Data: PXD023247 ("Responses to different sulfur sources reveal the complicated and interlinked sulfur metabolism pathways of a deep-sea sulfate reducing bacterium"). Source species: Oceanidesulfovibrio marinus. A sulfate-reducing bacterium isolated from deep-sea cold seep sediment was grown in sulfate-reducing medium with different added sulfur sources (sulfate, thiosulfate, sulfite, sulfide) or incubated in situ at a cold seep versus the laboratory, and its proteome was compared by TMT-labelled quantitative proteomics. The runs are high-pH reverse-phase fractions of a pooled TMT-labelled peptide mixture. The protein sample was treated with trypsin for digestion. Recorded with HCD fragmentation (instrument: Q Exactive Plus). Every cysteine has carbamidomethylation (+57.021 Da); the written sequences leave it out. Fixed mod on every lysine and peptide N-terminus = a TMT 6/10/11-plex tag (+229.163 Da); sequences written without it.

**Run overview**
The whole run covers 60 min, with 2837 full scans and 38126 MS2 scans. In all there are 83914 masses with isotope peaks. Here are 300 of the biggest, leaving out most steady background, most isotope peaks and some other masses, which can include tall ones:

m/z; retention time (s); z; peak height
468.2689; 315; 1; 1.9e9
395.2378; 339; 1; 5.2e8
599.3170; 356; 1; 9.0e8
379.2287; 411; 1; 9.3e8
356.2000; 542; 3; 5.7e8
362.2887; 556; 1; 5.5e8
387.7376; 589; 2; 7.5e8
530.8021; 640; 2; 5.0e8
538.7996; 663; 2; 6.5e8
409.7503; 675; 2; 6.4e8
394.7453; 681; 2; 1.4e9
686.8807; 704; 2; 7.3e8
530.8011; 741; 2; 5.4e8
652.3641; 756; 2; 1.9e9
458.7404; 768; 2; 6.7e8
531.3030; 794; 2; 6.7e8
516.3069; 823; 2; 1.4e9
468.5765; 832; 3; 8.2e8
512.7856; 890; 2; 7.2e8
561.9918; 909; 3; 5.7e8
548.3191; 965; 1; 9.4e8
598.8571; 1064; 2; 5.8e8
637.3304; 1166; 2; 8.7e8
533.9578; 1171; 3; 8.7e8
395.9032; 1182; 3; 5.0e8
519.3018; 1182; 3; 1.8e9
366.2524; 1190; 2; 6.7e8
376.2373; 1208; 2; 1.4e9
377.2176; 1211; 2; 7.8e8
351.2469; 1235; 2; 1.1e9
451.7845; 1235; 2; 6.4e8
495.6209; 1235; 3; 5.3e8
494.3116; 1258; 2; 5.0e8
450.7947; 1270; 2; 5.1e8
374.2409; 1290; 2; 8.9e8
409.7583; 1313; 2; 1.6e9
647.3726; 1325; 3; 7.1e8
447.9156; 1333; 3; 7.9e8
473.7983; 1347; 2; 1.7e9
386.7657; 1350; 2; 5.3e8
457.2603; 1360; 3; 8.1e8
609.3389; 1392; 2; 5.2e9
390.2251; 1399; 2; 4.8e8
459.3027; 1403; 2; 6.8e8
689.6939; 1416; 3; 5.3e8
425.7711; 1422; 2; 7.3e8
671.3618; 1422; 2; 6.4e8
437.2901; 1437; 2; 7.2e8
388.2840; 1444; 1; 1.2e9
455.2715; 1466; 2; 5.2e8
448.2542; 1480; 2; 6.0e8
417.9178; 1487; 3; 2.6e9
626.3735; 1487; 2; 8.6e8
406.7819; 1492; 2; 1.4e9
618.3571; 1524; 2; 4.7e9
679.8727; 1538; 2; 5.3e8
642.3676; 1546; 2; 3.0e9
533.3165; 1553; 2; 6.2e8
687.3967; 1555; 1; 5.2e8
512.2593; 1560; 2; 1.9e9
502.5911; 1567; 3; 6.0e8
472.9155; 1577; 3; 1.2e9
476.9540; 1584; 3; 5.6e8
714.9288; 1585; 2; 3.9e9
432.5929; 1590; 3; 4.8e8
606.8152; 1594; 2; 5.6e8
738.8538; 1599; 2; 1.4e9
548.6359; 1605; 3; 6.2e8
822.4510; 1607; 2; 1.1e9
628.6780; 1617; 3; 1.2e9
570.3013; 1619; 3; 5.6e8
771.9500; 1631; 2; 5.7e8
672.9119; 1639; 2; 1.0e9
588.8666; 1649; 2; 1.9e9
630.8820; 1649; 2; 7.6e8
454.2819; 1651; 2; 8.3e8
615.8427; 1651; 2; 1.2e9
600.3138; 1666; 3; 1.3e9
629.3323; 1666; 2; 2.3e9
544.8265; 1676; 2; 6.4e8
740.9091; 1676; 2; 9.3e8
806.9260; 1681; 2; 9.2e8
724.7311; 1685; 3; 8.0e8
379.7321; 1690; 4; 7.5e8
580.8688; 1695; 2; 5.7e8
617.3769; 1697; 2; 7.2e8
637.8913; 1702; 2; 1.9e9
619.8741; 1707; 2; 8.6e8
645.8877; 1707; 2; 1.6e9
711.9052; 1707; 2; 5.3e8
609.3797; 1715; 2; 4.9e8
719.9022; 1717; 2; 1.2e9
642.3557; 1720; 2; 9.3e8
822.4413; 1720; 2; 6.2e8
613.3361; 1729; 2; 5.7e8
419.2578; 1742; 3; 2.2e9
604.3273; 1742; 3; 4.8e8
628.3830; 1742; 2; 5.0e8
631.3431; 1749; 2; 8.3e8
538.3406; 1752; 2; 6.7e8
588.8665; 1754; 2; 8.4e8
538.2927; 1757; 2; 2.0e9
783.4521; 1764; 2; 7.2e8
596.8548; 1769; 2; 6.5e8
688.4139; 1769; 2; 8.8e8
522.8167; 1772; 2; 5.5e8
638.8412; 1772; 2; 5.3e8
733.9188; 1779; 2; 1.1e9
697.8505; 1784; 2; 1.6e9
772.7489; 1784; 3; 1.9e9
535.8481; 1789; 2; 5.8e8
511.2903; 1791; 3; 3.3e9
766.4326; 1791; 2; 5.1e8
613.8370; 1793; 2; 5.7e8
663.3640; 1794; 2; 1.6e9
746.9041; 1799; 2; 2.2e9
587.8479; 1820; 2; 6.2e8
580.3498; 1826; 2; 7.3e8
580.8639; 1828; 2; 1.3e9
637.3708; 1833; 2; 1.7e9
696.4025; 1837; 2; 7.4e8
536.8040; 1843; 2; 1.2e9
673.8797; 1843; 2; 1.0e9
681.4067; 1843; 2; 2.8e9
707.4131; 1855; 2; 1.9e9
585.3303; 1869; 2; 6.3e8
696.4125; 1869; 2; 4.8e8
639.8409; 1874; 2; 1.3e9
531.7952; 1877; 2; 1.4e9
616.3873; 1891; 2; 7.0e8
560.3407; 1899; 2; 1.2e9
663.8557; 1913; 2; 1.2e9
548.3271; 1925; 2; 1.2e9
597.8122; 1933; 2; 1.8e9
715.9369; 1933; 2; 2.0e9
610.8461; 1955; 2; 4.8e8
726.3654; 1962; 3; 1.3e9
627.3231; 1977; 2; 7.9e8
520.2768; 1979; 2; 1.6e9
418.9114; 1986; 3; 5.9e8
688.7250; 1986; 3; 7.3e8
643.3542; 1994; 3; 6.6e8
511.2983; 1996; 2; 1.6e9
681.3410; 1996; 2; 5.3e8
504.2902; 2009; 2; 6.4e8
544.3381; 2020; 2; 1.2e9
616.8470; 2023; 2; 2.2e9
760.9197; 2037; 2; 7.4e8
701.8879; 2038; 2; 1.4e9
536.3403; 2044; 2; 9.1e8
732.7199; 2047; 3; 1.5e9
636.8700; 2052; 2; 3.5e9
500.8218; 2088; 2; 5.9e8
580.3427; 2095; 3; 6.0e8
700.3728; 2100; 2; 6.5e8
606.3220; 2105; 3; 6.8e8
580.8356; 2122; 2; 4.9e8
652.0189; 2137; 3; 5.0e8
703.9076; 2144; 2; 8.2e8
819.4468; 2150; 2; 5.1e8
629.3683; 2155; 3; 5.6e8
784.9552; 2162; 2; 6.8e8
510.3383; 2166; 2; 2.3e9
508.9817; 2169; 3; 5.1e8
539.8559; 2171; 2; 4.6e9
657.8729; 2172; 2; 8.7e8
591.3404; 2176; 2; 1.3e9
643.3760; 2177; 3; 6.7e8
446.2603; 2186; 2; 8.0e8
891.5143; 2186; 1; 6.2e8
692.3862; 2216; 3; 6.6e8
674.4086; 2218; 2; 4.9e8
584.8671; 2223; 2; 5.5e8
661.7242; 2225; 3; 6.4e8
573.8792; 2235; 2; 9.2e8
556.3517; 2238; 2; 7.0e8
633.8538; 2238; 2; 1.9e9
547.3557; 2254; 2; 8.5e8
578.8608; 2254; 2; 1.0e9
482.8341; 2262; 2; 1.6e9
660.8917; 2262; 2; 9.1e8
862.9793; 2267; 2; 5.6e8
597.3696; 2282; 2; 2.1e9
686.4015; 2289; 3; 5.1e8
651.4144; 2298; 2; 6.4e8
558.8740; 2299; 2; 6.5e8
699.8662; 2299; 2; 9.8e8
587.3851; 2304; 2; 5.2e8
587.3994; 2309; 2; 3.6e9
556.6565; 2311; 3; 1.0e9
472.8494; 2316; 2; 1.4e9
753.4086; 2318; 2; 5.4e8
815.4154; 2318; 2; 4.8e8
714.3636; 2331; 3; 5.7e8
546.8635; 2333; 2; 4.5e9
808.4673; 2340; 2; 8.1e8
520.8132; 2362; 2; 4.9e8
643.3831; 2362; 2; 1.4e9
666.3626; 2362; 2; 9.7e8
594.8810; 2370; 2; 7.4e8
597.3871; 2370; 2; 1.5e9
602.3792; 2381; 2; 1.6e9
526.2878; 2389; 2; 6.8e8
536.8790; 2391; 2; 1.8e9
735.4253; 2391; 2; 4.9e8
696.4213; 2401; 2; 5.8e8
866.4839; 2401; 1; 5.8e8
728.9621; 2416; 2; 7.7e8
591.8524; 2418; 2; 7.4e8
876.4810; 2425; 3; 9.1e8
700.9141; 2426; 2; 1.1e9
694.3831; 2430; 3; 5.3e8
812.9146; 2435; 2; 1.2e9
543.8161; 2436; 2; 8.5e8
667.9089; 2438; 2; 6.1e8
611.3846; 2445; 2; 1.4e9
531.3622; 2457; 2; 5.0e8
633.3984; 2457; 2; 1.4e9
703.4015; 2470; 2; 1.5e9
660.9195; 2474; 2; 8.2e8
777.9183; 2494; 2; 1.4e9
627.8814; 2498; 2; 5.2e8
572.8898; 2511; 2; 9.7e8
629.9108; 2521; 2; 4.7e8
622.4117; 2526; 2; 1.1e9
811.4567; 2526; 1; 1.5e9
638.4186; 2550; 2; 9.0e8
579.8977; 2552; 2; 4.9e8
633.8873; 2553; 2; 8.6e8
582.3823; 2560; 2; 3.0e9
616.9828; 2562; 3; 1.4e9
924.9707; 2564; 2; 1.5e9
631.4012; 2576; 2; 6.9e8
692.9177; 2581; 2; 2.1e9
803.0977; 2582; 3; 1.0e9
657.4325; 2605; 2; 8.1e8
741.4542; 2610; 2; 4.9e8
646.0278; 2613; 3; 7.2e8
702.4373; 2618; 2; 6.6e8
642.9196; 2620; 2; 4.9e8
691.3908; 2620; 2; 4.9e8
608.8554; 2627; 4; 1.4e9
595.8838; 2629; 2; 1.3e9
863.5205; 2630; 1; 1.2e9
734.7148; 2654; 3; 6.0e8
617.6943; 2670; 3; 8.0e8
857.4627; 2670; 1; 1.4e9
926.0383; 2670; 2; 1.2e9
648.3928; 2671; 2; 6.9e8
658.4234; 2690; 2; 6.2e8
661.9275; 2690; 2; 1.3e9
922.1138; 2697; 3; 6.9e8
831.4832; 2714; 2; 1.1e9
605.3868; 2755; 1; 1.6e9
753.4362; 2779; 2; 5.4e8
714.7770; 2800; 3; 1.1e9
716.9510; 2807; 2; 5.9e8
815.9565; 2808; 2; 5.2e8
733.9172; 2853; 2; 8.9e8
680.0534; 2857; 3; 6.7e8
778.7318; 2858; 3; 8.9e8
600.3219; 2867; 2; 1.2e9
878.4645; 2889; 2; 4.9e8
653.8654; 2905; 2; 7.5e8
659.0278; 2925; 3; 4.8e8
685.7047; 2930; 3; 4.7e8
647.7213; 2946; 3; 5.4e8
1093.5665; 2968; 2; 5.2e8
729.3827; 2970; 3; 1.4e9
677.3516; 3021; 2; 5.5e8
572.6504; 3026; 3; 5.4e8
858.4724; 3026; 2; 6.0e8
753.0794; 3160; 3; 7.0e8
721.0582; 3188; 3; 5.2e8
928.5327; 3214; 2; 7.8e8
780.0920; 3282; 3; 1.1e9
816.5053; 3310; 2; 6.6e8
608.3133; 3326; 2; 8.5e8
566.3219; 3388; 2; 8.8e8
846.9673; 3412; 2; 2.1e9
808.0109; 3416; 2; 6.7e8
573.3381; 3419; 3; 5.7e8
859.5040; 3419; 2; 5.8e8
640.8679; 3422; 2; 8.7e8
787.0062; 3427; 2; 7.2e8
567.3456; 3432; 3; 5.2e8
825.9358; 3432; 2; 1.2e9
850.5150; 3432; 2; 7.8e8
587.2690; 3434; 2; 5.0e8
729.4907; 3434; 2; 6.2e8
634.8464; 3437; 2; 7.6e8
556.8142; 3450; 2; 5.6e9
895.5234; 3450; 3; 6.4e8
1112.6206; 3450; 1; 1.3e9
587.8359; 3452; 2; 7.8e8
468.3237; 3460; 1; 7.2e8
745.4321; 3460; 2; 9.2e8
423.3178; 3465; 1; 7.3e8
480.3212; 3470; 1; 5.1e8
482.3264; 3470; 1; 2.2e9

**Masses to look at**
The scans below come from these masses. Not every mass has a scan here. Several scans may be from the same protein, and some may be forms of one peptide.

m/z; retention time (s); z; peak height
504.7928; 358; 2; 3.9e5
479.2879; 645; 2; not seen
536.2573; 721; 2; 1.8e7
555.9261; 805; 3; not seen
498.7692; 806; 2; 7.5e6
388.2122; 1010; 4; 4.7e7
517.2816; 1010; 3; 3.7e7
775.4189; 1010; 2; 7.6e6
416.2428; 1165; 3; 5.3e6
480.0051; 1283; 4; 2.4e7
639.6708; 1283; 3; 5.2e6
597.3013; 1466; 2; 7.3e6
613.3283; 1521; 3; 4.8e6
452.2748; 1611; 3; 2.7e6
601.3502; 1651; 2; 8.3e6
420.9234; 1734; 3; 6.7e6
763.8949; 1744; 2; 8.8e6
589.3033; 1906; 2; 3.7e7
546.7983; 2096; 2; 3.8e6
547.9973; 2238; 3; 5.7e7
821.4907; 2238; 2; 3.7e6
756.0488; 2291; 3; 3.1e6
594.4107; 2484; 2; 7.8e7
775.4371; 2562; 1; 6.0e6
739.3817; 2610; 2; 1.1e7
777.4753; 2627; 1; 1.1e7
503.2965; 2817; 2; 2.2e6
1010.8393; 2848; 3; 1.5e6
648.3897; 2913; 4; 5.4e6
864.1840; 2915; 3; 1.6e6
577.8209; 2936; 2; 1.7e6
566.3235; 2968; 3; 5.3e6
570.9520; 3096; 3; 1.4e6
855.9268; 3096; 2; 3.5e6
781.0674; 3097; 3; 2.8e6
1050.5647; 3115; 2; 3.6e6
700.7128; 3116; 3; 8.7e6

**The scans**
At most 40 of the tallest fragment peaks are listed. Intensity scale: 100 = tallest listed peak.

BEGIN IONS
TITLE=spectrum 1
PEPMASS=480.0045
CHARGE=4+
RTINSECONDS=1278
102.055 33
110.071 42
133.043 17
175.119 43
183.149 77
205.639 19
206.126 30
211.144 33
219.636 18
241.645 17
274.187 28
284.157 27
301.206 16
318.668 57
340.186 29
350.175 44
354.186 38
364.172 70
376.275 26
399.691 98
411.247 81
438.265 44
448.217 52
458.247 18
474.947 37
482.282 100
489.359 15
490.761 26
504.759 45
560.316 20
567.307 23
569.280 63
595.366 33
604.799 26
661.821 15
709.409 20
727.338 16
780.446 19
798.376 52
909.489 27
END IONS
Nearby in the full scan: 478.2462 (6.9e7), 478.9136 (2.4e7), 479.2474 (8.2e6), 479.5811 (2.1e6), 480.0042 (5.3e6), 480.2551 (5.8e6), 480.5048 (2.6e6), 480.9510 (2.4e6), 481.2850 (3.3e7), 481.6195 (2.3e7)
First choice: AHECAPIEANLAHVR (high, 99%)
Fragment matches: y4 482.282 | b5 2+ 399.691 | y3 411.247 | PI-CO internal 183.149 | b4 2+ 364.172 | b8 2+ 569.280 | b5 798.376 | b6 2+ 448.217 | b7 2+ 504.759 | b2 438.265 | y1 175.119 | Imm-H 110.071 | Imm-E 102.055 | y5 595.366 | PI internal 211.144 | y3 2+ 206.126 | PIE internal 340.186 | y2 274.187 | y8 909.489 | b3 2+ 284.157 | b9 2+ 604.799 | b3 567.307 | y6 709.409 | y10 2+ 560.316 | y7 780.446 | b2 2+ 219.636 | Imm-C(cam) 133.043 | y4 2+ 241.645 | b4 727.338 | b1 301.206 | b10 2+ 661.821

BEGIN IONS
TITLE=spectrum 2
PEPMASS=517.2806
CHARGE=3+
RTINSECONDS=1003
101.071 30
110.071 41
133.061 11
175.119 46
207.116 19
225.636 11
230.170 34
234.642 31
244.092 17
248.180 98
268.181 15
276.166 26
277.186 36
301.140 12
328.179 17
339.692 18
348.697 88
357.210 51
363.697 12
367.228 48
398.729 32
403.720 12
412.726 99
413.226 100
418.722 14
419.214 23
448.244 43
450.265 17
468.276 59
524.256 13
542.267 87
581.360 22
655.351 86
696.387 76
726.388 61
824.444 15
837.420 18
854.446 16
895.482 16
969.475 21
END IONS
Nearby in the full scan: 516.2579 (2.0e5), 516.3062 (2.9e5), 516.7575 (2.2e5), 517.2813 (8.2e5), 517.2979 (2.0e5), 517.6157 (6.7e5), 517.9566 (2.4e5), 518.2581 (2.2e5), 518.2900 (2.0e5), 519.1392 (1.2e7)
First choice: HTLDQALEHTR (high, 99%)
Fragment matches: y3 413.226 | b5 2+ 412.726 | b4 2+ 348.697 | y4 542.267 | y5 655.351 | b4 696.387 | y6 726.388 | b2 468.276 | b1 367.228 | y1 175.119 | b6 2+ 448.244 | Imm-H 110.071 | tag ion 230.170 | b2 2+ 234.642 | Imm-Q 101.071 | y2 276.166 | y7-NH3 2+ 419.214 | b3 581.360 | y8 969.475 | y3 2+ 207.116 | y7-NH3 837.420 | b4-H2O 2+ 339.692 | b2-H2O 450.265 | y5 2+ 328.179 | DQ internal 244.092 | y7 854.446 | b6 895.482 | b5 824.444 | y7-H2O 2+ 418.722 | y4-H2O 524.256 | b5-H2O 2+ 403.720 | y6 2+ 363.697 | b2-H2O 2+ 225.636

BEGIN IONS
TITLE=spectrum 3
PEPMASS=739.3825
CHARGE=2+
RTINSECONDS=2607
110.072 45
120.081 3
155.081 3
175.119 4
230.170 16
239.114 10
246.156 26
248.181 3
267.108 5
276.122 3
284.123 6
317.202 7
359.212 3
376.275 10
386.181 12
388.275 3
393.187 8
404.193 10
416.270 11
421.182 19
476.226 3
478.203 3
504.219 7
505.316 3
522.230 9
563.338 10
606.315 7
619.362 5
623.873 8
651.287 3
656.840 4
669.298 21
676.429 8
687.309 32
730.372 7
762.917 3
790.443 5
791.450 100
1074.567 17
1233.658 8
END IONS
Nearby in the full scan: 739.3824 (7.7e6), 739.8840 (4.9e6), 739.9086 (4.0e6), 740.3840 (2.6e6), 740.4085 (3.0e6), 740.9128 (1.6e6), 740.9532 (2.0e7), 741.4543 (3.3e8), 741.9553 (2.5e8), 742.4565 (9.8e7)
First choice: SVFLDPGEHTF (high, 99%)
Fragment matches: b5 791.450 | Imm-H 110.072 | y6 687.309 | y6-H2O 669.298 | PGEH internal 421.182 | b8 1074.567 | tag ion 230.170 | y3-H2O 386.181 | b2 416.270 | y3 404.193 | b3 563.338 | HT internal 239.114 | PGEHT internal 522.230 | b4 676.429 | b1 317.202 | b9 2+ 606.315 | precursor-H2O 2+ 730.372 | PGE internal 284.123 | EH internal 267.108 | b10 2+ 656.840 | Imm-F 120.081 | a2 388.275 | PG internal 155.081

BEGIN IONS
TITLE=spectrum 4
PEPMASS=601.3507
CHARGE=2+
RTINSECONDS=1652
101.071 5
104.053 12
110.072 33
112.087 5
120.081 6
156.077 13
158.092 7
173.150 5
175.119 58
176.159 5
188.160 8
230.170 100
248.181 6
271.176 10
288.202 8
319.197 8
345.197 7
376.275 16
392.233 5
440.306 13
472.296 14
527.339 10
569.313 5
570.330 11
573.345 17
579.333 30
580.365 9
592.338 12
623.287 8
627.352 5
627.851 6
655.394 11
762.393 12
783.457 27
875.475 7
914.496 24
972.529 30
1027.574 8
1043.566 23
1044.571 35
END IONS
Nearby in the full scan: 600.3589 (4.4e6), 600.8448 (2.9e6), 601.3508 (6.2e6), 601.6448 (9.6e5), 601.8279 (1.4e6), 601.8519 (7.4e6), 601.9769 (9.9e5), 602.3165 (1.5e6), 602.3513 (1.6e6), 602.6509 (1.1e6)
First choice: PLSQQMIR (high, 99%)
Fragment matches: tag ion 230.170 | y1 175.119 | b5 783.457 | b6 914.496 | b2 440.306 | precursor-H2O 2+ 592.338 | y6 762.393 | Imm-M 104.053 | b4 655.394 | y2-NH3 271.176 | b3 527.339 | b7 1027.574 | y2 288.202 | y1-NH3 158.092 | y7 875.475 | Imm-Q 101.071 | Imm-R-NH3 112.087

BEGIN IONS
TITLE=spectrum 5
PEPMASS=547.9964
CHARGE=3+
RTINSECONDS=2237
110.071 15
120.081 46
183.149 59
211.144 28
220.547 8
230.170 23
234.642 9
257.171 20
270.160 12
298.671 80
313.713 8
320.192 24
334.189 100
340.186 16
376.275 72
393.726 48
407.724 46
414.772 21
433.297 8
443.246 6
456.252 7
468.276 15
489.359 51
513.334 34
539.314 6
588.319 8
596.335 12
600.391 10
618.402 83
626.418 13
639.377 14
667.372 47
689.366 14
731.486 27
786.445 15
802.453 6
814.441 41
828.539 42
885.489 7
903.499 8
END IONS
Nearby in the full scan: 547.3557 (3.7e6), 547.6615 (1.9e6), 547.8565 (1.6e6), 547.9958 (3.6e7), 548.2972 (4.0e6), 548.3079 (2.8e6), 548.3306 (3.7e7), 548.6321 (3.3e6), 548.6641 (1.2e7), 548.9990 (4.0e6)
First choice: THAGAFPIELK (high, 99%)
Fragment matches: b5 2+ 334.189 | y3 618.402 | b4 2+ 298.671 | y1 376.275 | PI-CO internal 183.149 | y2 489.359 | b5 667.372 | Imm-F 120.081 | b6 2+ 407.724 | y5 828.539 | b6 814.441 | PI internal 211.144 | y4 731.486 | tag ion 230.170 | y5 2+ 414.772 | PIE internal 340.186 | a6 786.445 | Imm-H 110.071 | b2 468.276 | a5 639.377 | b3 2+ 270.160 | b4 596.335 | y3-H2O 600.391 | b2 2+ 234.642 | b7 2+ 456.252 | b3 539.314

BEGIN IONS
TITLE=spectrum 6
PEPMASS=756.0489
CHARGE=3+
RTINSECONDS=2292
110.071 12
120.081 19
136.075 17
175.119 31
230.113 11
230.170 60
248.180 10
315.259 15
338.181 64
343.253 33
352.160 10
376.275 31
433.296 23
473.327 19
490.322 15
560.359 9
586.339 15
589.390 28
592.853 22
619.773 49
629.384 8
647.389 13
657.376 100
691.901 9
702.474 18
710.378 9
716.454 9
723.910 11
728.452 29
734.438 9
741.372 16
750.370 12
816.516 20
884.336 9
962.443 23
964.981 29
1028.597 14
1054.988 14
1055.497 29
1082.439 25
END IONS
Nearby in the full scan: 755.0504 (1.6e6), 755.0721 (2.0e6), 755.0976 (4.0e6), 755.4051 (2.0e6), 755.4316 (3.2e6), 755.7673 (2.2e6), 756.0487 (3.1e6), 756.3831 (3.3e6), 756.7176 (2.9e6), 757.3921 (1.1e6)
First choice: IFVINPDRPTPCCEYR (high, 99%)
Fragment matches: y2 338.181 | tag ion 230.170 | y9 2+ 619.773 | b1 343.253 | y1 175.119 | b14 2+ 964.981 | b3 589.390 | y8 1082.439 | y15 2+ 962.443 | b8 2+ 592.853 | b5 816.516 | Imm-F 120.081 | b4 702.474 | Imm-Y 136.075 | a1 315.259 | b2 490.322 | b7 1028.597 | precursor-NH3 3+ 750.370 | y6 884.336 | b10 2+ 691.901

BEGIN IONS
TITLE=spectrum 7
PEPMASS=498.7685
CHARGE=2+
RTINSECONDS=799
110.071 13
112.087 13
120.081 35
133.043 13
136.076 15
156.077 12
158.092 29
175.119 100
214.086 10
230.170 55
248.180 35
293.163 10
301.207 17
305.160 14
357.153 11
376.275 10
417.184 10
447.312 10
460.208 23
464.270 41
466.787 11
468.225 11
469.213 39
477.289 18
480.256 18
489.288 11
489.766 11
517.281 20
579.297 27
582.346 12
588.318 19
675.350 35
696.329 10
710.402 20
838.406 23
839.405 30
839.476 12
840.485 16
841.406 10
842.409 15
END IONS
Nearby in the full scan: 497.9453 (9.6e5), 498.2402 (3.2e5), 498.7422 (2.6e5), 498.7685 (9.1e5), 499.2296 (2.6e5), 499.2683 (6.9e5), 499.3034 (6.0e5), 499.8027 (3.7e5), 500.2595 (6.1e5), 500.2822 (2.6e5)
First choice: ASEASFR (high, 98%)
Fragment matches: y1 175.119 | tag ion 230.170 | Imm-F 120.081 | b5 675.350 | y1-NH3 158.092 | b3 517.281 | b4 588.318 | y4 480.256 | b1 301.207 | y2-NH3 305.160 | Imm-R-NH3 112.087 | a3 489.288 | precursor-H2O 2+ 489.766 | y6 696.329

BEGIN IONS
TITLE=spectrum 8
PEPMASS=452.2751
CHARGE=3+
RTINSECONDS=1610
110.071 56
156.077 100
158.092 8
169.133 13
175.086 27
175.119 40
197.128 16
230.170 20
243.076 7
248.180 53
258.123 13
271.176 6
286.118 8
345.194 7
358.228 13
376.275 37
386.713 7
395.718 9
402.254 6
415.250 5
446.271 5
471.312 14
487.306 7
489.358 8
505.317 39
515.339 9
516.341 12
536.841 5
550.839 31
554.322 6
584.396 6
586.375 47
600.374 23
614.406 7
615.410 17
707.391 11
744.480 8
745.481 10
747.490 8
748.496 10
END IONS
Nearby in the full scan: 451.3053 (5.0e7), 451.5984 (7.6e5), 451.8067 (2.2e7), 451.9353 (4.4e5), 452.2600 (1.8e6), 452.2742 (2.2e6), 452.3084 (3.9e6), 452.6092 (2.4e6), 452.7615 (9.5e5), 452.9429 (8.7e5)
First choice: LQLEHEK (fairly high, 95%)
Fragment matches: Imm-H 110.071 | y2 505.317 | y1 376.275 | tag ion 230.170 | b2 471.312 | y2-H2O 487.306 | b3 584.396 | precursor-H2O 3+ 446.271

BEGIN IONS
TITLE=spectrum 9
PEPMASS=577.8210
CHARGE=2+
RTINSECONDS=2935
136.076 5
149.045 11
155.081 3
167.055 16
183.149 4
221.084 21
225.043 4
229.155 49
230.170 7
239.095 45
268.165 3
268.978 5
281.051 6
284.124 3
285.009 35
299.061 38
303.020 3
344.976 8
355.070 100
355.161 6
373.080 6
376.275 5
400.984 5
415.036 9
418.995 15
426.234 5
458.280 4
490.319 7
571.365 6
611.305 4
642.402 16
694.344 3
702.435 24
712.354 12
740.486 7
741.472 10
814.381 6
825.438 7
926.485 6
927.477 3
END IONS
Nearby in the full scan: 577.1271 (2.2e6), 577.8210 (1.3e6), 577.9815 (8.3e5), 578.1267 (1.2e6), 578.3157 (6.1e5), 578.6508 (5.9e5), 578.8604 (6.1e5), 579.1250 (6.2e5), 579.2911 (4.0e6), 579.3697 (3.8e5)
First choice: MSYTITPL (fairly high, 95%)
Fragment matches: y2 229.155 | b4 712.354 | b5 825.438 | tag ion 230.170 | b6 926.485 | Imm-Y 136.076 | b3 611.305 | b4-H2O 694.344

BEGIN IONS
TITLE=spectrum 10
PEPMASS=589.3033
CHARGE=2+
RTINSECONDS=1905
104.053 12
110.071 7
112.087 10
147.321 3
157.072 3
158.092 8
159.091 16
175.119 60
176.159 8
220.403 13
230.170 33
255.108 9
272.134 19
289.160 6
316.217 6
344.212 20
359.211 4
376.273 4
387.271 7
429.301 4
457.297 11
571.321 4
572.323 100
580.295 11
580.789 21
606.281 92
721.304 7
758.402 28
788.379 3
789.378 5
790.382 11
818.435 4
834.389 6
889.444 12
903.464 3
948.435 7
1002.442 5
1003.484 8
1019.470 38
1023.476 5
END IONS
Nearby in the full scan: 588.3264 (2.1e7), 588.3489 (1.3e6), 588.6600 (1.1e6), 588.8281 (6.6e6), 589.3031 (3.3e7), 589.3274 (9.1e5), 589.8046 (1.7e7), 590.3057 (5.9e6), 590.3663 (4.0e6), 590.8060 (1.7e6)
First choice: NLDWMNR (high, 99%)
Fragment matches: b3 572.323 | y4 606.281 | y1 175.119 | tag ion 230.170 | b4 758.402 | precursor-NH3 2+ 580.789 | b1 344.212 | y2-NH3 272.134 | Imm-W 159.091 | b5 889.444 | Imm-M 104.053 | precursor-H2O 2+ 580.295 | b2 457.297 | Imm-R-NH3 112.087 | b6 1003.484 | y1-NH3 158.092 | y5 721.304 | y6 834.389 | y2 289.160 | a1 316.217 | a2 429.301

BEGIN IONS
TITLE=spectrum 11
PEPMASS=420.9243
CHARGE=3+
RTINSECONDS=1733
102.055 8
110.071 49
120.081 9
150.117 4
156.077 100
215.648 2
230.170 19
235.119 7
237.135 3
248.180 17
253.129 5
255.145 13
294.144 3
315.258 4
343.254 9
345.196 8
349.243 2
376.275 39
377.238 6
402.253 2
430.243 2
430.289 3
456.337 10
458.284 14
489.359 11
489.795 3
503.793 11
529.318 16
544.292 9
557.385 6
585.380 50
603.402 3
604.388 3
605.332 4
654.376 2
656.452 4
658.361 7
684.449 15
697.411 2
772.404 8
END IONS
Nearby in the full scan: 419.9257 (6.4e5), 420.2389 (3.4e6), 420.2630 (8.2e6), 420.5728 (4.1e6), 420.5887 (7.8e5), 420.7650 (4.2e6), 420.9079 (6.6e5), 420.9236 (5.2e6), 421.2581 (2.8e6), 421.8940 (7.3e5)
First choice: DIAENLK (fairly high, 90%)
Fragment matches: y1 376.275 | tag ion 230.170 | b3 529.318 | b2 458.284 | y2 489.359 | b5 772.404 | Imm-E 102.055 | b1 345.196 | b4 658.361 | a2 430.289 | y3 603.402

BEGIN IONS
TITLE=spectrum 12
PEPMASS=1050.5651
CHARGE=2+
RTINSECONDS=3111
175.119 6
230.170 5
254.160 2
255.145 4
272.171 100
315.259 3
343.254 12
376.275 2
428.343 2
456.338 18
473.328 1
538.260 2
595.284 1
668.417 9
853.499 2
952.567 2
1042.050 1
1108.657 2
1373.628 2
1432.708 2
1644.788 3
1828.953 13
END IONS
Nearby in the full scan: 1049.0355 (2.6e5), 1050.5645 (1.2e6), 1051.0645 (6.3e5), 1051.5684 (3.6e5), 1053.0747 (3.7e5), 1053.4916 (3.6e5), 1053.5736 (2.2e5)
First choice: LLPDGQVGVSFEELDPR (high, 99%)
Fragment matches: y2 272.171 | b2 456.338 | b15 1828.953 | b1 343.254 | b4 668.417 | y1 175.119 | tag ion 230.170 | y2-NH3 255.145 | y15 1644.788 | a1 315.259 | b7 952.567 | y13 1432.708 | b9 1108.657 | y2-H2O 254.160 | a2 428.343 | b6 853.499 | precursor-NH3 2+ 1042.050

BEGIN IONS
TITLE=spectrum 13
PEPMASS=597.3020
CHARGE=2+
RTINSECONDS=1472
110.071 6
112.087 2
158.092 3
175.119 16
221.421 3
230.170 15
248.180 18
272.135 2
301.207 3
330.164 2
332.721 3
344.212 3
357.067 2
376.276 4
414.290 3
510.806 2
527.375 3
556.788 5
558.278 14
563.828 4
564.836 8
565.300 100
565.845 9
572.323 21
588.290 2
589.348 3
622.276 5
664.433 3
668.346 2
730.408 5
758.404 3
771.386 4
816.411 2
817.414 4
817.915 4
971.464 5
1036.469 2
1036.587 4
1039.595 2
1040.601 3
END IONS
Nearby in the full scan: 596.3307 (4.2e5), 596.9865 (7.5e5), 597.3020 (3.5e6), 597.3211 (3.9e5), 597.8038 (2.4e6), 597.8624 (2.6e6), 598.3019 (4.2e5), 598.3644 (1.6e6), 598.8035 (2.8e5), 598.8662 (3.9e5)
Against scan 10, this peptide measures about 16.00 Da heavier. Recurring here: that scan's b1, b3, b4 and y1. Shifted by that mass: scan 10's y4 to 622.276.
First choice: NLDWM[Oxidation]NR (high, 99%)
Fragment matches: precursor-CH4SO 2+ 565.300 | b3 572.323 | y1 175.119 | tag ion 230.170 | y4-CH4SO 558.278 | a4 730.408 | y4 622.276 | b1 344.212 | b4 758.404 | y1-NH3 158.092 | y2-NH3 272.135 | precursor-H2O 2+ 588.290 | Imm-R-NH3 112.087

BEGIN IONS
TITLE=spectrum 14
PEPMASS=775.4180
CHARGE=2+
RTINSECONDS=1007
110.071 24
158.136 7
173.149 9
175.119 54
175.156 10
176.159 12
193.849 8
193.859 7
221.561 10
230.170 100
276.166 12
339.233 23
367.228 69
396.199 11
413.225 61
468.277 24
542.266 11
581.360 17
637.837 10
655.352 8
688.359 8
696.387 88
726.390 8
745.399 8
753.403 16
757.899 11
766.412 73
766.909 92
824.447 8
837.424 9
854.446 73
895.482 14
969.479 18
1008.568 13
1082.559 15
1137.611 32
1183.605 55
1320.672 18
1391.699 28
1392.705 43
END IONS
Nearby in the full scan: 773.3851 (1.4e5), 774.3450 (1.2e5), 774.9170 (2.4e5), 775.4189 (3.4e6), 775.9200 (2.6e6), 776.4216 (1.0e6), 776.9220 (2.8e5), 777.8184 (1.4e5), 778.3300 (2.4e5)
Same neutral mass as scan 2, at another charge and at about the same time. Recurring here: scan 2's y1, y2, y3, y4, y5, y6, y7 and y8.
First choice: HTLDQALEHTR (high, 99%)
Fragment matches: tag ion 230.170 | precursor-NH3 2+ 766.909 | b4 696.387 | y7 854.446 | precursor-H2O 2+ 766.412 | b1 367.228 | y3 413.225 | y10 1183.605 | y1 175.119 | b8 1137.611 | b2 468.277 | Imm-H 110.071 | a1 339.233 | y8 969.479 | b3 581.360 | y9 1082.559 | b6 895.482 | b7 1008.568 | y2 276.166 | y4 542.266 | y3-NH3 396.199 | b9 2+ 637.837 | y7-NH3 837.424 | b10 2+ 688.359 | y5 655.352 | b5 824.447 | y6 726.390

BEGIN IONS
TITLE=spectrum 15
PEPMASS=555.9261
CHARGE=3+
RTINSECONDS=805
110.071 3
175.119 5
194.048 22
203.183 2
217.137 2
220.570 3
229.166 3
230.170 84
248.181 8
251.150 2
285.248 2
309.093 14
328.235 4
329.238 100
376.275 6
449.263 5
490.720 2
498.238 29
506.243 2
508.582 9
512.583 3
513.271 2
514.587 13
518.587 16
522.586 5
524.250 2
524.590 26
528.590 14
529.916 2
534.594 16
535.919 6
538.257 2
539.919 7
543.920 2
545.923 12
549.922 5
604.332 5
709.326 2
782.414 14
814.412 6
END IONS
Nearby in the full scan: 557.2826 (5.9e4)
First choice: no reliable match

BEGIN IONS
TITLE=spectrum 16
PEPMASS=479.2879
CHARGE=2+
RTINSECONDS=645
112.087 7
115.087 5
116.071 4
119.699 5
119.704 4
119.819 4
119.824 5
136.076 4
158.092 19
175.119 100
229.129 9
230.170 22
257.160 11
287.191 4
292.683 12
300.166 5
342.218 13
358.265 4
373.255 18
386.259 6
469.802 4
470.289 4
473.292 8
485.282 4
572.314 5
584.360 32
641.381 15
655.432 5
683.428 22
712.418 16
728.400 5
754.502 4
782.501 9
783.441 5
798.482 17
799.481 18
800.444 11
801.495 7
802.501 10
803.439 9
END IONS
First choice: GVSPAAAR (high, 99%)
Fragment matches: y1 175.119 | tag ion 230.170 | y1-NH3 158.092 | b6 712.418 | b5 641.381 | y2-NH3 229.129 | b3 473.292 | Imm-R-NH3 112.087 | b2 386.259 | y3-NH3 300.166 | y6 572.314 | b1 287.191 | a2 358.265 | y5 485.282

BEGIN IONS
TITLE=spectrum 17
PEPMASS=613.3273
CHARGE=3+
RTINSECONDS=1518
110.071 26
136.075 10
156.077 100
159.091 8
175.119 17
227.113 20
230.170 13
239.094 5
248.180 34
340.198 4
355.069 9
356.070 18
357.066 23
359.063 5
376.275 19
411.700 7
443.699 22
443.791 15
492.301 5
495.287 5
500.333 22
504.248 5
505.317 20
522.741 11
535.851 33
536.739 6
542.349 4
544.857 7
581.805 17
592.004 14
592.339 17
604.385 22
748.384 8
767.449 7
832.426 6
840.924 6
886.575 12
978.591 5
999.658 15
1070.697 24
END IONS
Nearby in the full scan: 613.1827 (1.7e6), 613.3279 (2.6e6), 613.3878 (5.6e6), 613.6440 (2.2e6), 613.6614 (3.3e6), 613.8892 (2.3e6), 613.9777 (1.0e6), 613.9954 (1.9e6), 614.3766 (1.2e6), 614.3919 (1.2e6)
First choice: VYIPEREESYPAR (fairly high, 90%)
Fragment matches: y1 175.119 | tag ion 230.170 | Imm-Y 136.075 | b10 2+ 748.384 | b12 2+ 832.426 | y8 2+ 504.248 | b2 492.301

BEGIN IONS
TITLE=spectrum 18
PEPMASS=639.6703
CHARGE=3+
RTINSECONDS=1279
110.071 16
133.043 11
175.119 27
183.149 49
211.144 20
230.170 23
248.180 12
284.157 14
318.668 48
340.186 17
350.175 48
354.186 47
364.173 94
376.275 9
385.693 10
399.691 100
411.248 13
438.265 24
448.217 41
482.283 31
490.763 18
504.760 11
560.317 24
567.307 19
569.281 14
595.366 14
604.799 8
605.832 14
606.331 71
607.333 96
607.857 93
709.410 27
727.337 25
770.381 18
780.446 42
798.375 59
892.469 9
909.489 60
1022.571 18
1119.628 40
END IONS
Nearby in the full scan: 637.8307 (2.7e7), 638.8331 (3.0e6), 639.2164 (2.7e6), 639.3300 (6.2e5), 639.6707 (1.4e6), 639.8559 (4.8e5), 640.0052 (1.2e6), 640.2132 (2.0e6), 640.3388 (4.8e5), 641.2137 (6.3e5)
The same neutral mass as scan 1, at another charge and at about the same time. The peaks in common include that scan's y1, y3, y4, y5, y6, y7, y8 and y10 2+.
First choice: AHECAPIEANLAHVR (high, 99%)
Fragment matches: b5 2+ 399.691 | b4 2+ 364.173 | y8 909.489 | b5 798.375 | PI-CO internal 183.149 | y7 780.446 | b6 2+ 448.217 | y10 1119.628 | y4 482.283 | y6 709.410 | y1 175.119 | b4 727.337 | y10 2+ 560.317 | b2 438.265 | tag ion 230.170 | PI internal 211.144 | b3 567.307 | a5 770.381 | y9 1022.571 | PIE internal 340.186 | Imm-H 110.071 | b3 2+ 284.157 | y5 595.366 | b8 2+ 569.281 | y3 411.248 | b7 2+ 504.760 | Imm-C(cam) 133.043 | y8-NH3 892.469 | b9 2+ 604.799

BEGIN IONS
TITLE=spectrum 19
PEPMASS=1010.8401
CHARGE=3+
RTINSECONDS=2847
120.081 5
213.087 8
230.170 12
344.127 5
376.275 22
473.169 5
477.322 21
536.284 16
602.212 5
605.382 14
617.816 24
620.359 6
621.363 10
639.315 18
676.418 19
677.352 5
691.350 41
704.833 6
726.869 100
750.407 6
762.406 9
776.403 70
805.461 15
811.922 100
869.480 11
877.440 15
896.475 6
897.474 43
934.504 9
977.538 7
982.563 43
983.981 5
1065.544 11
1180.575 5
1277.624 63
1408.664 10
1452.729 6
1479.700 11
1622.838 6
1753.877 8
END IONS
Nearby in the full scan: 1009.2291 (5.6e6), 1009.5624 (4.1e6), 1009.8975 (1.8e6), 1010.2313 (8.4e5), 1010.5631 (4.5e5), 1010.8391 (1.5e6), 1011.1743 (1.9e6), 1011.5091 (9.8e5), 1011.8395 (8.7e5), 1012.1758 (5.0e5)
First choice: REEALNEYFAVAMPDMEEAQTK (high, 99%)
Fragment matches: b10 2+ 726.869 | b12 2+ 811.922 | b11 2+ 776.403 | y9 1277.624 | b9 2+ 691.350 | b8 2+ 617.816 | y1 376.275 | y2 477.322 | y4 676.418 | y9 2+ 639.315 | b7 2+ 536.284 | y5 805.461 | b13 2+ 877.440 | y3 605.382 | tag ion 230.170 | y7 1065.544 | y11 1479.700 | y10 1408.664 | y6 934.504 | PD internal 213.087 | b13 1753.877 | b12 1622.838 | y10 2+ 704.833 | b10 1452.729 | y8 1180.575 | MPD internal 344.127 | PDME internal 473.169 | PDMEE internal 602.212 | Imm-F 120.081

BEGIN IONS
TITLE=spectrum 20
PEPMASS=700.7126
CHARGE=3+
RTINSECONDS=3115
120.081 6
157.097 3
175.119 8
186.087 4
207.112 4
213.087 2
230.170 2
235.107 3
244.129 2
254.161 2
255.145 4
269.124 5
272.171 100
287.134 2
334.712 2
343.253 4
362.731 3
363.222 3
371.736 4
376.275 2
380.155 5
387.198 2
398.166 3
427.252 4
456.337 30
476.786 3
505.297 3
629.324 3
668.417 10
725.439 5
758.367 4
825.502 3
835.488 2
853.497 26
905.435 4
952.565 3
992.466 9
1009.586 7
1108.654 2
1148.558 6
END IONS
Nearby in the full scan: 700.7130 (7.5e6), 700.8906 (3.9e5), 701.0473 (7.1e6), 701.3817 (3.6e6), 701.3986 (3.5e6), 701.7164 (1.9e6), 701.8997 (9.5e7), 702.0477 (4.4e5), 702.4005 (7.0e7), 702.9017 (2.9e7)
Same neutral mass as scan 12, in a different charge state and at about the same time. Recurring here: scan 12's b1, b2, b4, b6, b7, b9, y1 and y2.
First choice: LLPDGQVGVSFEELDPR (high, 99%)
Fragment matches: y2 272.171 | b2 456.337 | b6 853.497 | b4 668.417 | y8 992.466 | y1 175.119 | b8 1009.586 | y10 1148.558 | Imm-F 120.081 | b5 725.439 | GQ internal 186.087 | b1 343.253 | y7 905.435 | y6 758.367 | SF-CO internal 207.112 | y2-NH3 255.145 | b7 952.565 | y5 629.324 | a6 825.502 | PDGQ internal 398.166 | VG internal 157.097 | SF internal 235.107 | PD internal 213.087 | GVS internal 244.129 | b6-H2O 835.488 | y3 387.198 | b9 1108.654 | y2-H2O 254.161 | tag ion 230.170

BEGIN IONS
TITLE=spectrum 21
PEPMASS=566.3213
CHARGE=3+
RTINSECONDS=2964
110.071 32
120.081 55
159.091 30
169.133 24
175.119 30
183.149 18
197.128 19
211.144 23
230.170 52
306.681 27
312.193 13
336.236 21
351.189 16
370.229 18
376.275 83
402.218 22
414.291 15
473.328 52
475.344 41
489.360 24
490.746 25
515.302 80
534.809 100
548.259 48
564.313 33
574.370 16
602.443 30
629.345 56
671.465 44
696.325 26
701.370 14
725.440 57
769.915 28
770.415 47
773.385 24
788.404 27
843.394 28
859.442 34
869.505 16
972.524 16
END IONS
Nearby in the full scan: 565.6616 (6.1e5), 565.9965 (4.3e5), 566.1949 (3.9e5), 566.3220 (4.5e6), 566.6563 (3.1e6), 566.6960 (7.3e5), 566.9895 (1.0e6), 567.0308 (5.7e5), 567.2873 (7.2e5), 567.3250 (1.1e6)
First choice: GDIPLLASHFLER (fairly high, 90%)
Fragment matches: b3 515.302 | b5 725.440 | Imm-F 120.081 | tag ion 230.170 | y7 859.442 | y4 564.313 | Imm-H 110.071 | y1 175.119 | y6 788.404 | b2 402.218 | y8 972.524 | y5 2+ 351.189 | y5 701.370

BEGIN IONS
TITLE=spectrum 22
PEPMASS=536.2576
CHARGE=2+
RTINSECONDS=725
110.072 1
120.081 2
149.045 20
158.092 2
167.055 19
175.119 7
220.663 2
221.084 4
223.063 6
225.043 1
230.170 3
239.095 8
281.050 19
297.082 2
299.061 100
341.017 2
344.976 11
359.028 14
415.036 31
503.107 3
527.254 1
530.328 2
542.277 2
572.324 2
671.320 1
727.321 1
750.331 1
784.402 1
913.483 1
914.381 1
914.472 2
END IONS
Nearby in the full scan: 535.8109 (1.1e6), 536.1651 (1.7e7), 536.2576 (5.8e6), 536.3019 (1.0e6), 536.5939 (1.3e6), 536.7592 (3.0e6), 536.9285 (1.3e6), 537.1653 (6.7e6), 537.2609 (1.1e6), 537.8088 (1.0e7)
First choice: DCTSGFR (medium, 80%)
Fragment matches: y1 175.119 | tag ion 230.170 | Imm-F 120.081 | y1-NH3 158.092 | precursor-H2O 2+ 527.254 | b5 750.331 | y6 727.321

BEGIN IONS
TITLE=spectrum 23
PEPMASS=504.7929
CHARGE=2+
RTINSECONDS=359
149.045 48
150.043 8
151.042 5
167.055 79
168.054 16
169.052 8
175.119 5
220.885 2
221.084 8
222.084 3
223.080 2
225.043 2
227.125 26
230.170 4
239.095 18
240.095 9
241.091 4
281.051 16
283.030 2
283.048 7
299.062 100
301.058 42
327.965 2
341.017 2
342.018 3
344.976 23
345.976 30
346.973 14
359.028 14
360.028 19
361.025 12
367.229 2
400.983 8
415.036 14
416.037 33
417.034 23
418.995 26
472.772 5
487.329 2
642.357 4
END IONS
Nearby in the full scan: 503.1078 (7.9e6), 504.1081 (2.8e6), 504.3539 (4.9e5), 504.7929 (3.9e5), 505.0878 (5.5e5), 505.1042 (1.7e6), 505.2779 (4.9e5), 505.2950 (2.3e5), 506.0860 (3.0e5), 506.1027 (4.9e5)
First choice: unassigned

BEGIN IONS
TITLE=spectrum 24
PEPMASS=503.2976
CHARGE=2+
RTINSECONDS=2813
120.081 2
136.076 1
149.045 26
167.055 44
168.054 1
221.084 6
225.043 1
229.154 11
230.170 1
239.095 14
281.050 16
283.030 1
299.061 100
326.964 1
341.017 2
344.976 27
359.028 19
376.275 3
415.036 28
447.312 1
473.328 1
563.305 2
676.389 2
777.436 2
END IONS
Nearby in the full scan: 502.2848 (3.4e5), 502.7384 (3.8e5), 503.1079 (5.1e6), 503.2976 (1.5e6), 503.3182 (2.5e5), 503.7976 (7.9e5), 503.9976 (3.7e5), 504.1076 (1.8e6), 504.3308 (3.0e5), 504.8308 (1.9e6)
First choice: MTTLTPL (low, 50%)
Fragment matches: y2 229.154 | b4 676.389 | b3 563.305 | b5 777.436 | tag ion 230.170

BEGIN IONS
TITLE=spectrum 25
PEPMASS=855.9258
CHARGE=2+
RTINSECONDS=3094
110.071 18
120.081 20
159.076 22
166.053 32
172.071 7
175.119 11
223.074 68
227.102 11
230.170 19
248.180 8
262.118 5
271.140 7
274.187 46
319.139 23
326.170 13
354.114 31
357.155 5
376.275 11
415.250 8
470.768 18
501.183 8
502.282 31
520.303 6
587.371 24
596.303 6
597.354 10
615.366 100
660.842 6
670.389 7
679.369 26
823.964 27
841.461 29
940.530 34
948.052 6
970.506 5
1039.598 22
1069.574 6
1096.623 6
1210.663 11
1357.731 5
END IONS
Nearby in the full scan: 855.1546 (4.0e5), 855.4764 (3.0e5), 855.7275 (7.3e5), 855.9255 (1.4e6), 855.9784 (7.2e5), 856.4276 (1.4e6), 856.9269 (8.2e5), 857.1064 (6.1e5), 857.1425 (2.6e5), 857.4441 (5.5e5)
First choice: GQSIPEVVGNFMGM[Oxidation] (high, 99%)
Fragment matches: b4 615.366 | y2 223.074 | b7 940.530 | y1 166.053 | b3 502.282 | y3 354.114 | b6 841.461 | a4 587.371 | GNF internal 319.139 | b8 1039.598 | y2-CH4SO 159.076 | Imm-F 120.081 | tag ion 230.170 | PEV internal 326.170 | b10 1210.663 | PE internal 227.102 | b4-H2O 597.354 | y4 501.183 | b2 415.250 | VGN internal 271.140 | GN internal 172.071 | PEVVGN internal 596.303 | b9 1096.623 | b11 1357.731 | NF internal 262.118

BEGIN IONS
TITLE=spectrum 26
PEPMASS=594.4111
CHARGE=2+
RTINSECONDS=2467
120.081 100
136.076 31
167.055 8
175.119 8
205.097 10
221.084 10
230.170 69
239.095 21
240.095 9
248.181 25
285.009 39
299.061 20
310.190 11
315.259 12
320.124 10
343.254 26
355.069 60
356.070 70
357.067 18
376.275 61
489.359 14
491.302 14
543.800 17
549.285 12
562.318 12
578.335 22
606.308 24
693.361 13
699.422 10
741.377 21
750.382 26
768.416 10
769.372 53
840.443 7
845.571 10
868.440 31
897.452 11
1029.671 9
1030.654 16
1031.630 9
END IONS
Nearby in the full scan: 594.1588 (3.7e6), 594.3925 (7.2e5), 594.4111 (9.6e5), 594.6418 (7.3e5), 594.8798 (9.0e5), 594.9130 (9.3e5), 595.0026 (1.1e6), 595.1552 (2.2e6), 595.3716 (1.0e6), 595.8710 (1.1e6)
First choice: LVGTVLK (low, 40%)
Fragment matches: tag ion 230.170 | y1 376.275 | b1 343.254 | y2 489.359 | a1 315.259 | y6 845.571

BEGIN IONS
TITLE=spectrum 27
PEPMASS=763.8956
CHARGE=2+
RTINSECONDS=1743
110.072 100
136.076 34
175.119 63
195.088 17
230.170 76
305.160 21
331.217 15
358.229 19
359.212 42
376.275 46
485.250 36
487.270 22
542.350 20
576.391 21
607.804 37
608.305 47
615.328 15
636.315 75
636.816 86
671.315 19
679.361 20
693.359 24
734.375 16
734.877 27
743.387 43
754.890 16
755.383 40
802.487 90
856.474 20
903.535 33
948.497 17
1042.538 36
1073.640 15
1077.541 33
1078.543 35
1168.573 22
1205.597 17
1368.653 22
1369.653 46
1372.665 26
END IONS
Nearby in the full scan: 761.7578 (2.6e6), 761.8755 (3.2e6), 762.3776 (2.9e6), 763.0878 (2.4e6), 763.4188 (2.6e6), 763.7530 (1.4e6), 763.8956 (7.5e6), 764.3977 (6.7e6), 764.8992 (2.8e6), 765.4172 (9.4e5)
First choice: EQQQIGEYFR (high, 99%)
Fragment matches: tag ion 230.170 | y1 175.119 | b4 743.387 | b1 359.212 | precursor-NH3 2+ 755.383 | b7 1042.538 | y3 485.250 | Imm-Y 136.076 | b2 487.270 | y9 1168.573 | y2-NH3 305.160 | b5 856.474 | y5 671.315 | b8 1205.597 | precursor-H2O 2+ 754.890 | a1 331.217 | b3 615.328
Likely interfering peptide: QLAYNEEHGITPETVK/3 at m/z 763.08, with y1 376.275 | b3 542.350 | y3 576.391 | y5 802.487 | y6 903.535 | b6 948.497 | y8 1073.640 | b7 1077.541

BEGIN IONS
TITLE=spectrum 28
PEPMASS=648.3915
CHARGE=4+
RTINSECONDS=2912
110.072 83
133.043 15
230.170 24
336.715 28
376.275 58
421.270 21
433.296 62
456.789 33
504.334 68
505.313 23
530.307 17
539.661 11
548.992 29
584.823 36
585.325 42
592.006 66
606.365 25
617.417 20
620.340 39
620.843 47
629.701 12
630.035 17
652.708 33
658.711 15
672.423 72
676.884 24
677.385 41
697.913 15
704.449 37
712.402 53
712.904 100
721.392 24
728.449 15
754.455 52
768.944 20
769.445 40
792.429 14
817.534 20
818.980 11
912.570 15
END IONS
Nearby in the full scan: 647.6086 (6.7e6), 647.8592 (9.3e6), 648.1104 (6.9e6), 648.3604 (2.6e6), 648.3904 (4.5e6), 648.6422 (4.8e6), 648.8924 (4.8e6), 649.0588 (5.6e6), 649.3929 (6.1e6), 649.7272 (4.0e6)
First choice: ALRDEGVTILPLHELSLAGK (fairly high, 90%)
Fragment matches: Imm-H 110.072 | y3 504.334 | b14 3+ 592.006 | y2 433.296 | y1 376.275 | b12 2+ 754.455 | y5 704.449 | b13 3+ 548.992 | tag ion 230.170 | y4 617.417 | y6 817.534 | b15 3+ 13C 630.035 | b16 3+ 658.711 | b11 2+ 697.913 | b15 3+ 629.701

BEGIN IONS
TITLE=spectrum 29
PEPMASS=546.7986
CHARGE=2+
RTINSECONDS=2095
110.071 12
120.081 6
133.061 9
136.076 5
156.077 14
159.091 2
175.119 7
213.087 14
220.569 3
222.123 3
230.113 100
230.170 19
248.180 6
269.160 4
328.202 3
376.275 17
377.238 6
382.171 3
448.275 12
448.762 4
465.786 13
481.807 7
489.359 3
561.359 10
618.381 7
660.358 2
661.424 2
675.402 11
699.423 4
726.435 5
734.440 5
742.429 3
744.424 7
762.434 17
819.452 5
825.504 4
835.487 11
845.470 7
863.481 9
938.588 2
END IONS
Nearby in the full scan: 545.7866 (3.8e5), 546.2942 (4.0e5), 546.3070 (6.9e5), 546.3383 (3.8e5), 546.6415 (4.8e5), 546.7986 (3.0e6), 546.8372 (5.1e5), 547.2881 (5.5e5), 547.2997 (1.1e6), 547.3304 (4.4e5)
First choice: FALGGSTPN (high, 99%)
Fragment matches: y2 230.113 | tag ion 230.170 | b6 762.434 | y2-NH3 213.087 | b2 448.275 | b5 675.402 | a7 835.487 | b3 561.359 | b7 863.481 | y1 133.061 | b6-H2O 744.424 | b7-H2O 845.470 | b4 618.381 | b1 377.238 | Imm-F 120.081 | a6 734.440

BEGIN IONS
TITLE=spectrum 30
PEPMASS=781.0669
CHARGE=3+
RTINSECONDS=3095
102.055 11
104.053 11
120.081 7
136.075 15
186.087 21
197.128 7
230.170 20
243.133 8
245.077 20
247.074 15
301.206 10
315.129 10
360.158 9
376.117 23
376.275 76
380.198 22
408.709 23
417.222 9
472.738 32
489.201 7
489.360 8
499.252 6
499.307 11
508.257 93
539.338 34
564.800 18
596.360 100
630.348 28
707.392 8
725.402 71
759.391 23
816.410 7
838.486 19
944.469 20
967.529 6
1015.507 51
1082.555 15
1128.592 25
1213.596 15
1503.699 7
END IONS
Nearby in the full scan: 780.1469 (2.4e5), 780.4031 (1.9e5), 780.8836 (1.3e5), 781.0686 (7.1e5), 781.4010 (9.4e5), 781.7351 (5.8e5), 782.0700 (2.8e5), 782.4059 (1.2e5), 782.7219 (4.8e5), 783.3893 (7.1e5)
First choice: APTMEGQAIMDEIEGYK (high, 99%)
Fragment matches: y3 596.360 | y1 376.275 | y4 725.402 | b8 1015.507 | y2 539.338 | b4 630.348 | b9 1128.592 | b5 759.391 | MDE internal 376.117 | GQ internal 186.087 | tag ion 230.170 | b7 944.469 | DE internal 245.077 | y5 838.486 | Imm-Y 136.075 | y7 1082.555 | y8 1213.596 | MD internal 247.074 | Imm-E 102.055 | Imm-M 104.053 | b3 499.307 | b1 301.206 | EGQ internal 315.129 | IMD internal 360.158 | y4-H2O 707.392 | EI internal 243.133 | b6 816.410 | IMDE internal 489.201 | b12 1503.699 | y6 967.529

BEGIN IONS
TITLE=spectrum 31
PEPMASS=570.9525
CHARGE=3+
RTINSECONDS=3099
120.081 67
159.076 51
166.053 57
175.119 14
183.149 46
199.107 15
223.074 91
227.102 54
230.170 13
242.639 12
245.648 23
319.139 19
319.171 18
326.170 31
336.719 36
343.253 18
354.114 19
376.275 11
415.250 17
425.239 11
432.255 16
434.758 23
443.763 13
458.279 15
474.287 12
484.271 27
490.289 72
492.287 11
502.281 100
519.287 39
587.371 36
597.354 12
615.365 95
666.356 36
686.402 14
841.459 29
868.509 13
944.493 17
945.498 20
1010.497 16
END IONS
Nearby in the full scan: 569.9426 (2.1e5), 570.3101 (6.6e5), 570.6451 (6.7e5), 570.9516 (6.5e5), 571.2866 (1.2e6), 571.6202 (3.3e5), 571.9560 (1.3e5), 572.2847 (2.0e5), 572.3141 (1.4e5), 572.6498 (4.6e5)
Same neutral mass as scan 25, at another charge and at about the same time. The peaks in common include that scan's b2, b3, b4, b6, y1, y2 and y3.
First choice: GQSIPEVVGNFMGM[Oxidation] (high, 99%)
Fragment matches: b3 502.281 | b4 615.365 | y2 223.074 | Imm-F 120.081 | y1 166.053 | PE internal 227.102 | y2-CH4SO 159.076 | a4 587.371 | PEV internal 326.170 | b6 841.459 | b3-H2O 484.271 | GNF internal 319.139 | y3 354.114 | b2 415.250 | PE-CO internal 199.107 | tag ion 230.170 | a3 474.287 | b4-H2O 597.354 | PEVV internal 425.239

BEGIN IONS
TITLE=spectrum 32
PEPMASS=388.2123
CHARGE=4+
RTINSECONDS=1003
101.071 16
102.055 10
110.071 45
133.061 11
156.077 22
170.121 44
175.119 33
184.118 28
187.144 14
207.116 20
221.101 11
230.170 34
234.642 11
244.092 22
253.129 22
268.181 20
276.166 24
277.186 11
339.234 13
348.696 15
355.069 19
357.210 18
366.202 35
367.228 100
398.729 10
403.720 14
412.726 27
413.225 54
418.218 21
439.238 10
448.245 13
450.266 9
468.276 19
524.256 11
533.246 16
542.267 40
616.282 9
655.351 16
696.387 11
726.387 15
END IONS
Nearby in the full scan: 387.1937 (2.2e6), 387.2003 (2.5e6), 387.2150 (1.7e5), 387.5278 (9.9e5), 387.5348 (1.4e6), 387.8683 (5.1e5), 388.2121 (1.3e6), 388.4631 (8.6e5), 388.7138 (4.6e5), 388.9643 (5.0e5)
Same neutral mass as scan 2, in a different charge state and at about the same time. Recurring here: that scan's b6 2+, y1, y2, y3, y3 2+, y4, y5 and y6.
First choice: HTLDQALEHTR (high, 99%)
Fragment matches: b1 367.228 | y3 413.225 | Imm-H 110.071 | y4 542.267 | tag ion 230.170 | y1 175.119 | b1 2+ 184.118 | b5 2+ 412.726 | y2 276.166 | DQ internal 244.092 | y3 2+ 207.116 | b2 468.276 | y5 655.351 | Imm-Q 101.071 | y6 726.387 | b4 2+ 348.696 | b5-H2O 2+ 403.720 | a1 339.234 | b6 2+ 448.245 | b2 2+ 234.642 | y4-H2O 524.256 | b4 696.387 | Imm-E 102.055 | b6-H2O 2+ 439.238 | b2-H2O 450.266

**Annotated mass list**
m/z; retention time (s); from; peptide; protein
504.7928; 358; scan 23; unknown; -
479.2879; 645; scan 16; GVSPAAAR; DUF2207 domain-containing protein (A0A6P1ZFX4)
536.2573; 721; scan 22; DCTSGFR (uncertain); Glycosyltransferase family 2 protein (A0ABX6NIM3), if the peptide is right
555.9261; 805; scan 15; unknown; -
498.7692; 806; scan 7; ASEASFR; Glycosyltransferase family 2 protein (A0ABX6NIM3)
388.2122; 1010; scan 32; HTLDQALEHTR; Sigma-54-dependent Fis family transcriptional regulator (A0ABX6NHK0)
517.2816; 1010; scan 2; HTLDQALEHTR; Sigma-54-dependent Fis family transcriptional regulator (A0ABX6NHK0)
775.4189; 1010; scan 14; HTLDQALEHTR; Sigma-54-dependent Fis family transcriptional regulator (A0ABX6NHK0)
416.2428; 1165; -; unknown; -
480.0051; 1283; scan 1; AHECAPIEANLAHVR; Pyridoxal phosphate homeostasis protein (A0A6P1ZJX2)
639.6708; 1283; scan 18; AHECAPIEANLAHVR; Pyridoxal phosphate homeostasis protein (A0A6P1ZJX2)
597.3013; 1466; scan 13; NLDWM[Oxidation]NR; Hsp20/alpha crystallin family protein (A0A6P1ZHT2)
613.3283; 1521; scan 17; VYIPEREESYPAR; PilZ domain-containing protein (A0A6P1ZEU0)
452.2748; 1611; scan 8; LQLEHEK; DUF2207 domain-containing protein (A0A6P1ZFX4)
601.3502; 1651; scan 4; PLSQQMIR; Uncharacterized protein (A0A6P1ZCQ9)
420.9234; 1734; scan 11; DIAENLK; secY
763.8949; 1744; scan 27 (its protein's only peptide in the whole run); EQQQIGEYFR; MFS transporter (A0A6P1ZP75) (rests on one peptide)
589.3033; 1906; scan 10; NLDWMNR; Hsp20/alpha crystallin family protein (A0A6P1ZHT2)
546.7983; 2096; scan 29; FALGGSTPN; Glycosyltransferase family 2 protein (A0ABX6NIM3)
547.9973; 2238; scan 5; THAGAFPIELK; Hsp20/alpha crystallin family protein (A0A6P1ZHT2)
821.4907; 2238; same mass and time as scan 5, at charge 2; THAGAFPIELK; Hsp20/alpha crystallin family protein (A0A6P1ZHT2)
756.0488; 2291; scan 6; IFVINPDRPTPCCEYR; Carbon starvation protein A (A0A6P1ZIV6)
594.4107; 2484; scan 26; LVGTVLK (only a guess); -
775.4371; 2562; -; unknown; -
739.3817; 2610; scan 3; SVFLDPGEHTF; DUF2207 domain-containing protein (A0A6P1ZFX4)
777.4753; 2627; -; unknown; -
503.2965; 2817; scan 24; MTTLTPL (only a guess); Hsp20/alpha crystallin family protein (A0A6P1ZHT2), if the peptide is right
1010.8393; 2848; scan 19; REEALNEYFAVAMPDMEEAQTK; Uncharacterized protein (A0A6P1ZCQ9)
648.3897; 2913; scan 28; ALRDEGVTILPLHELSLAGK; N-acyl homoserine lactonase family protein (A0A6P1ZP11)
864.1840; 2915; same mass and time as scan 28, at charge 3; ALRDEGVTILPLHELSLAGK; N-acyl homoserine lactonase family protein (A0A6P1ZP11)
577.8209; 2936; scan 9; MSYTITPL; N-acyl homoserine lactonase family protein (A0A6P1ZP11)
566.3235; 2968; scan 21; GDIPLLASHFLER; Sigma-54-dependent Fis family transcriptional regulator (A0ABX6NHK0)
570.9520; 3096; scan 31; GQSIPEVVGNFMGM[Oxidation]; Carbon starvation protein A (A0A6P1ZIV6)
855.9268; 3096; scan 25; GQSIPEVVGNFMGM[Oxidation]; Carbon starvation protein A (A0A6P1ZIV6)
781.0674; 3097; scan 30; APTMEGQAIMDEIEGYK; DUF2207 domain-containing protein (A0A6P1ZFX4)
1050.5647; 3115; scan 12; LLPDGQVGVSFEELDPR; PilZ domain-containing protein (A0A6P1ZEU0)
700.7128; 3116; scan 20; LLPDGQVGVSFEELDPR; PilZ domain-containing protein (A0A6P1ZEU0)

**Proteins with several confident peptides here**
- Scans 2, 14, 21 and 32: 2 peptides of Sigma-54-dependent Fis family transcriptional regulator (E8L03_14755, A0ABX6NHK0). These scans cover residues 111-121 and 318-330 of its 449 residues.
- Scans 3, 8, 16 and 30: 4 peptides of DUF2207 domain-containing protein (DQK91_17735, A0A6P1ZFX4). These scans cover residues 127-137, 294-301, 393-399 and 515-531 of its 647 residues.
- Scans 4 and 19: 2 peptides of Uncharacterized protein (DQK91_16015, A0A6P1ZCQ9). These scans cover residues 2-9 and 27-48 of its 154 residues.
- Scans 5, 10 and 13: 2 peptides of Hsp20/alpha crystallin family protein (DQK91_15700, A0A6P1ZHT2). These scans cover residues 13-19 and 35-45 of its 142 residues. Scan 24 may belong here too.
- Scans 6, 25 and 31: 2 peptides of Carbon starvation protein A (DQK91_07915, A0A6P1ZIV6). These scans cover residues 25-40 and 108-121 of its 474 residues.
- Scans 7 and 29: 2 peptides of Glycosyltransferase family 2 protein (E8L03_11220, A0ABX6NIM3). These scans cover residues 253-261 and 428-434 of its 510 residues. Scan 22 may belong here too.
- Scans 9 and 28: 2 peptides of N-acyl homoserine lactonase family protein (DQK91_05165, A0A6P1ZP11). These scans cover residues 1-8 and 219-238 of its 241 residues.
- Scans 12, 17 and 20: 2 peptides of PilZ domain-containing protein (DQK91_13280, A0A6P1ZEU0). These scans cover residues 27-39 and 83-99 of its 131 residues.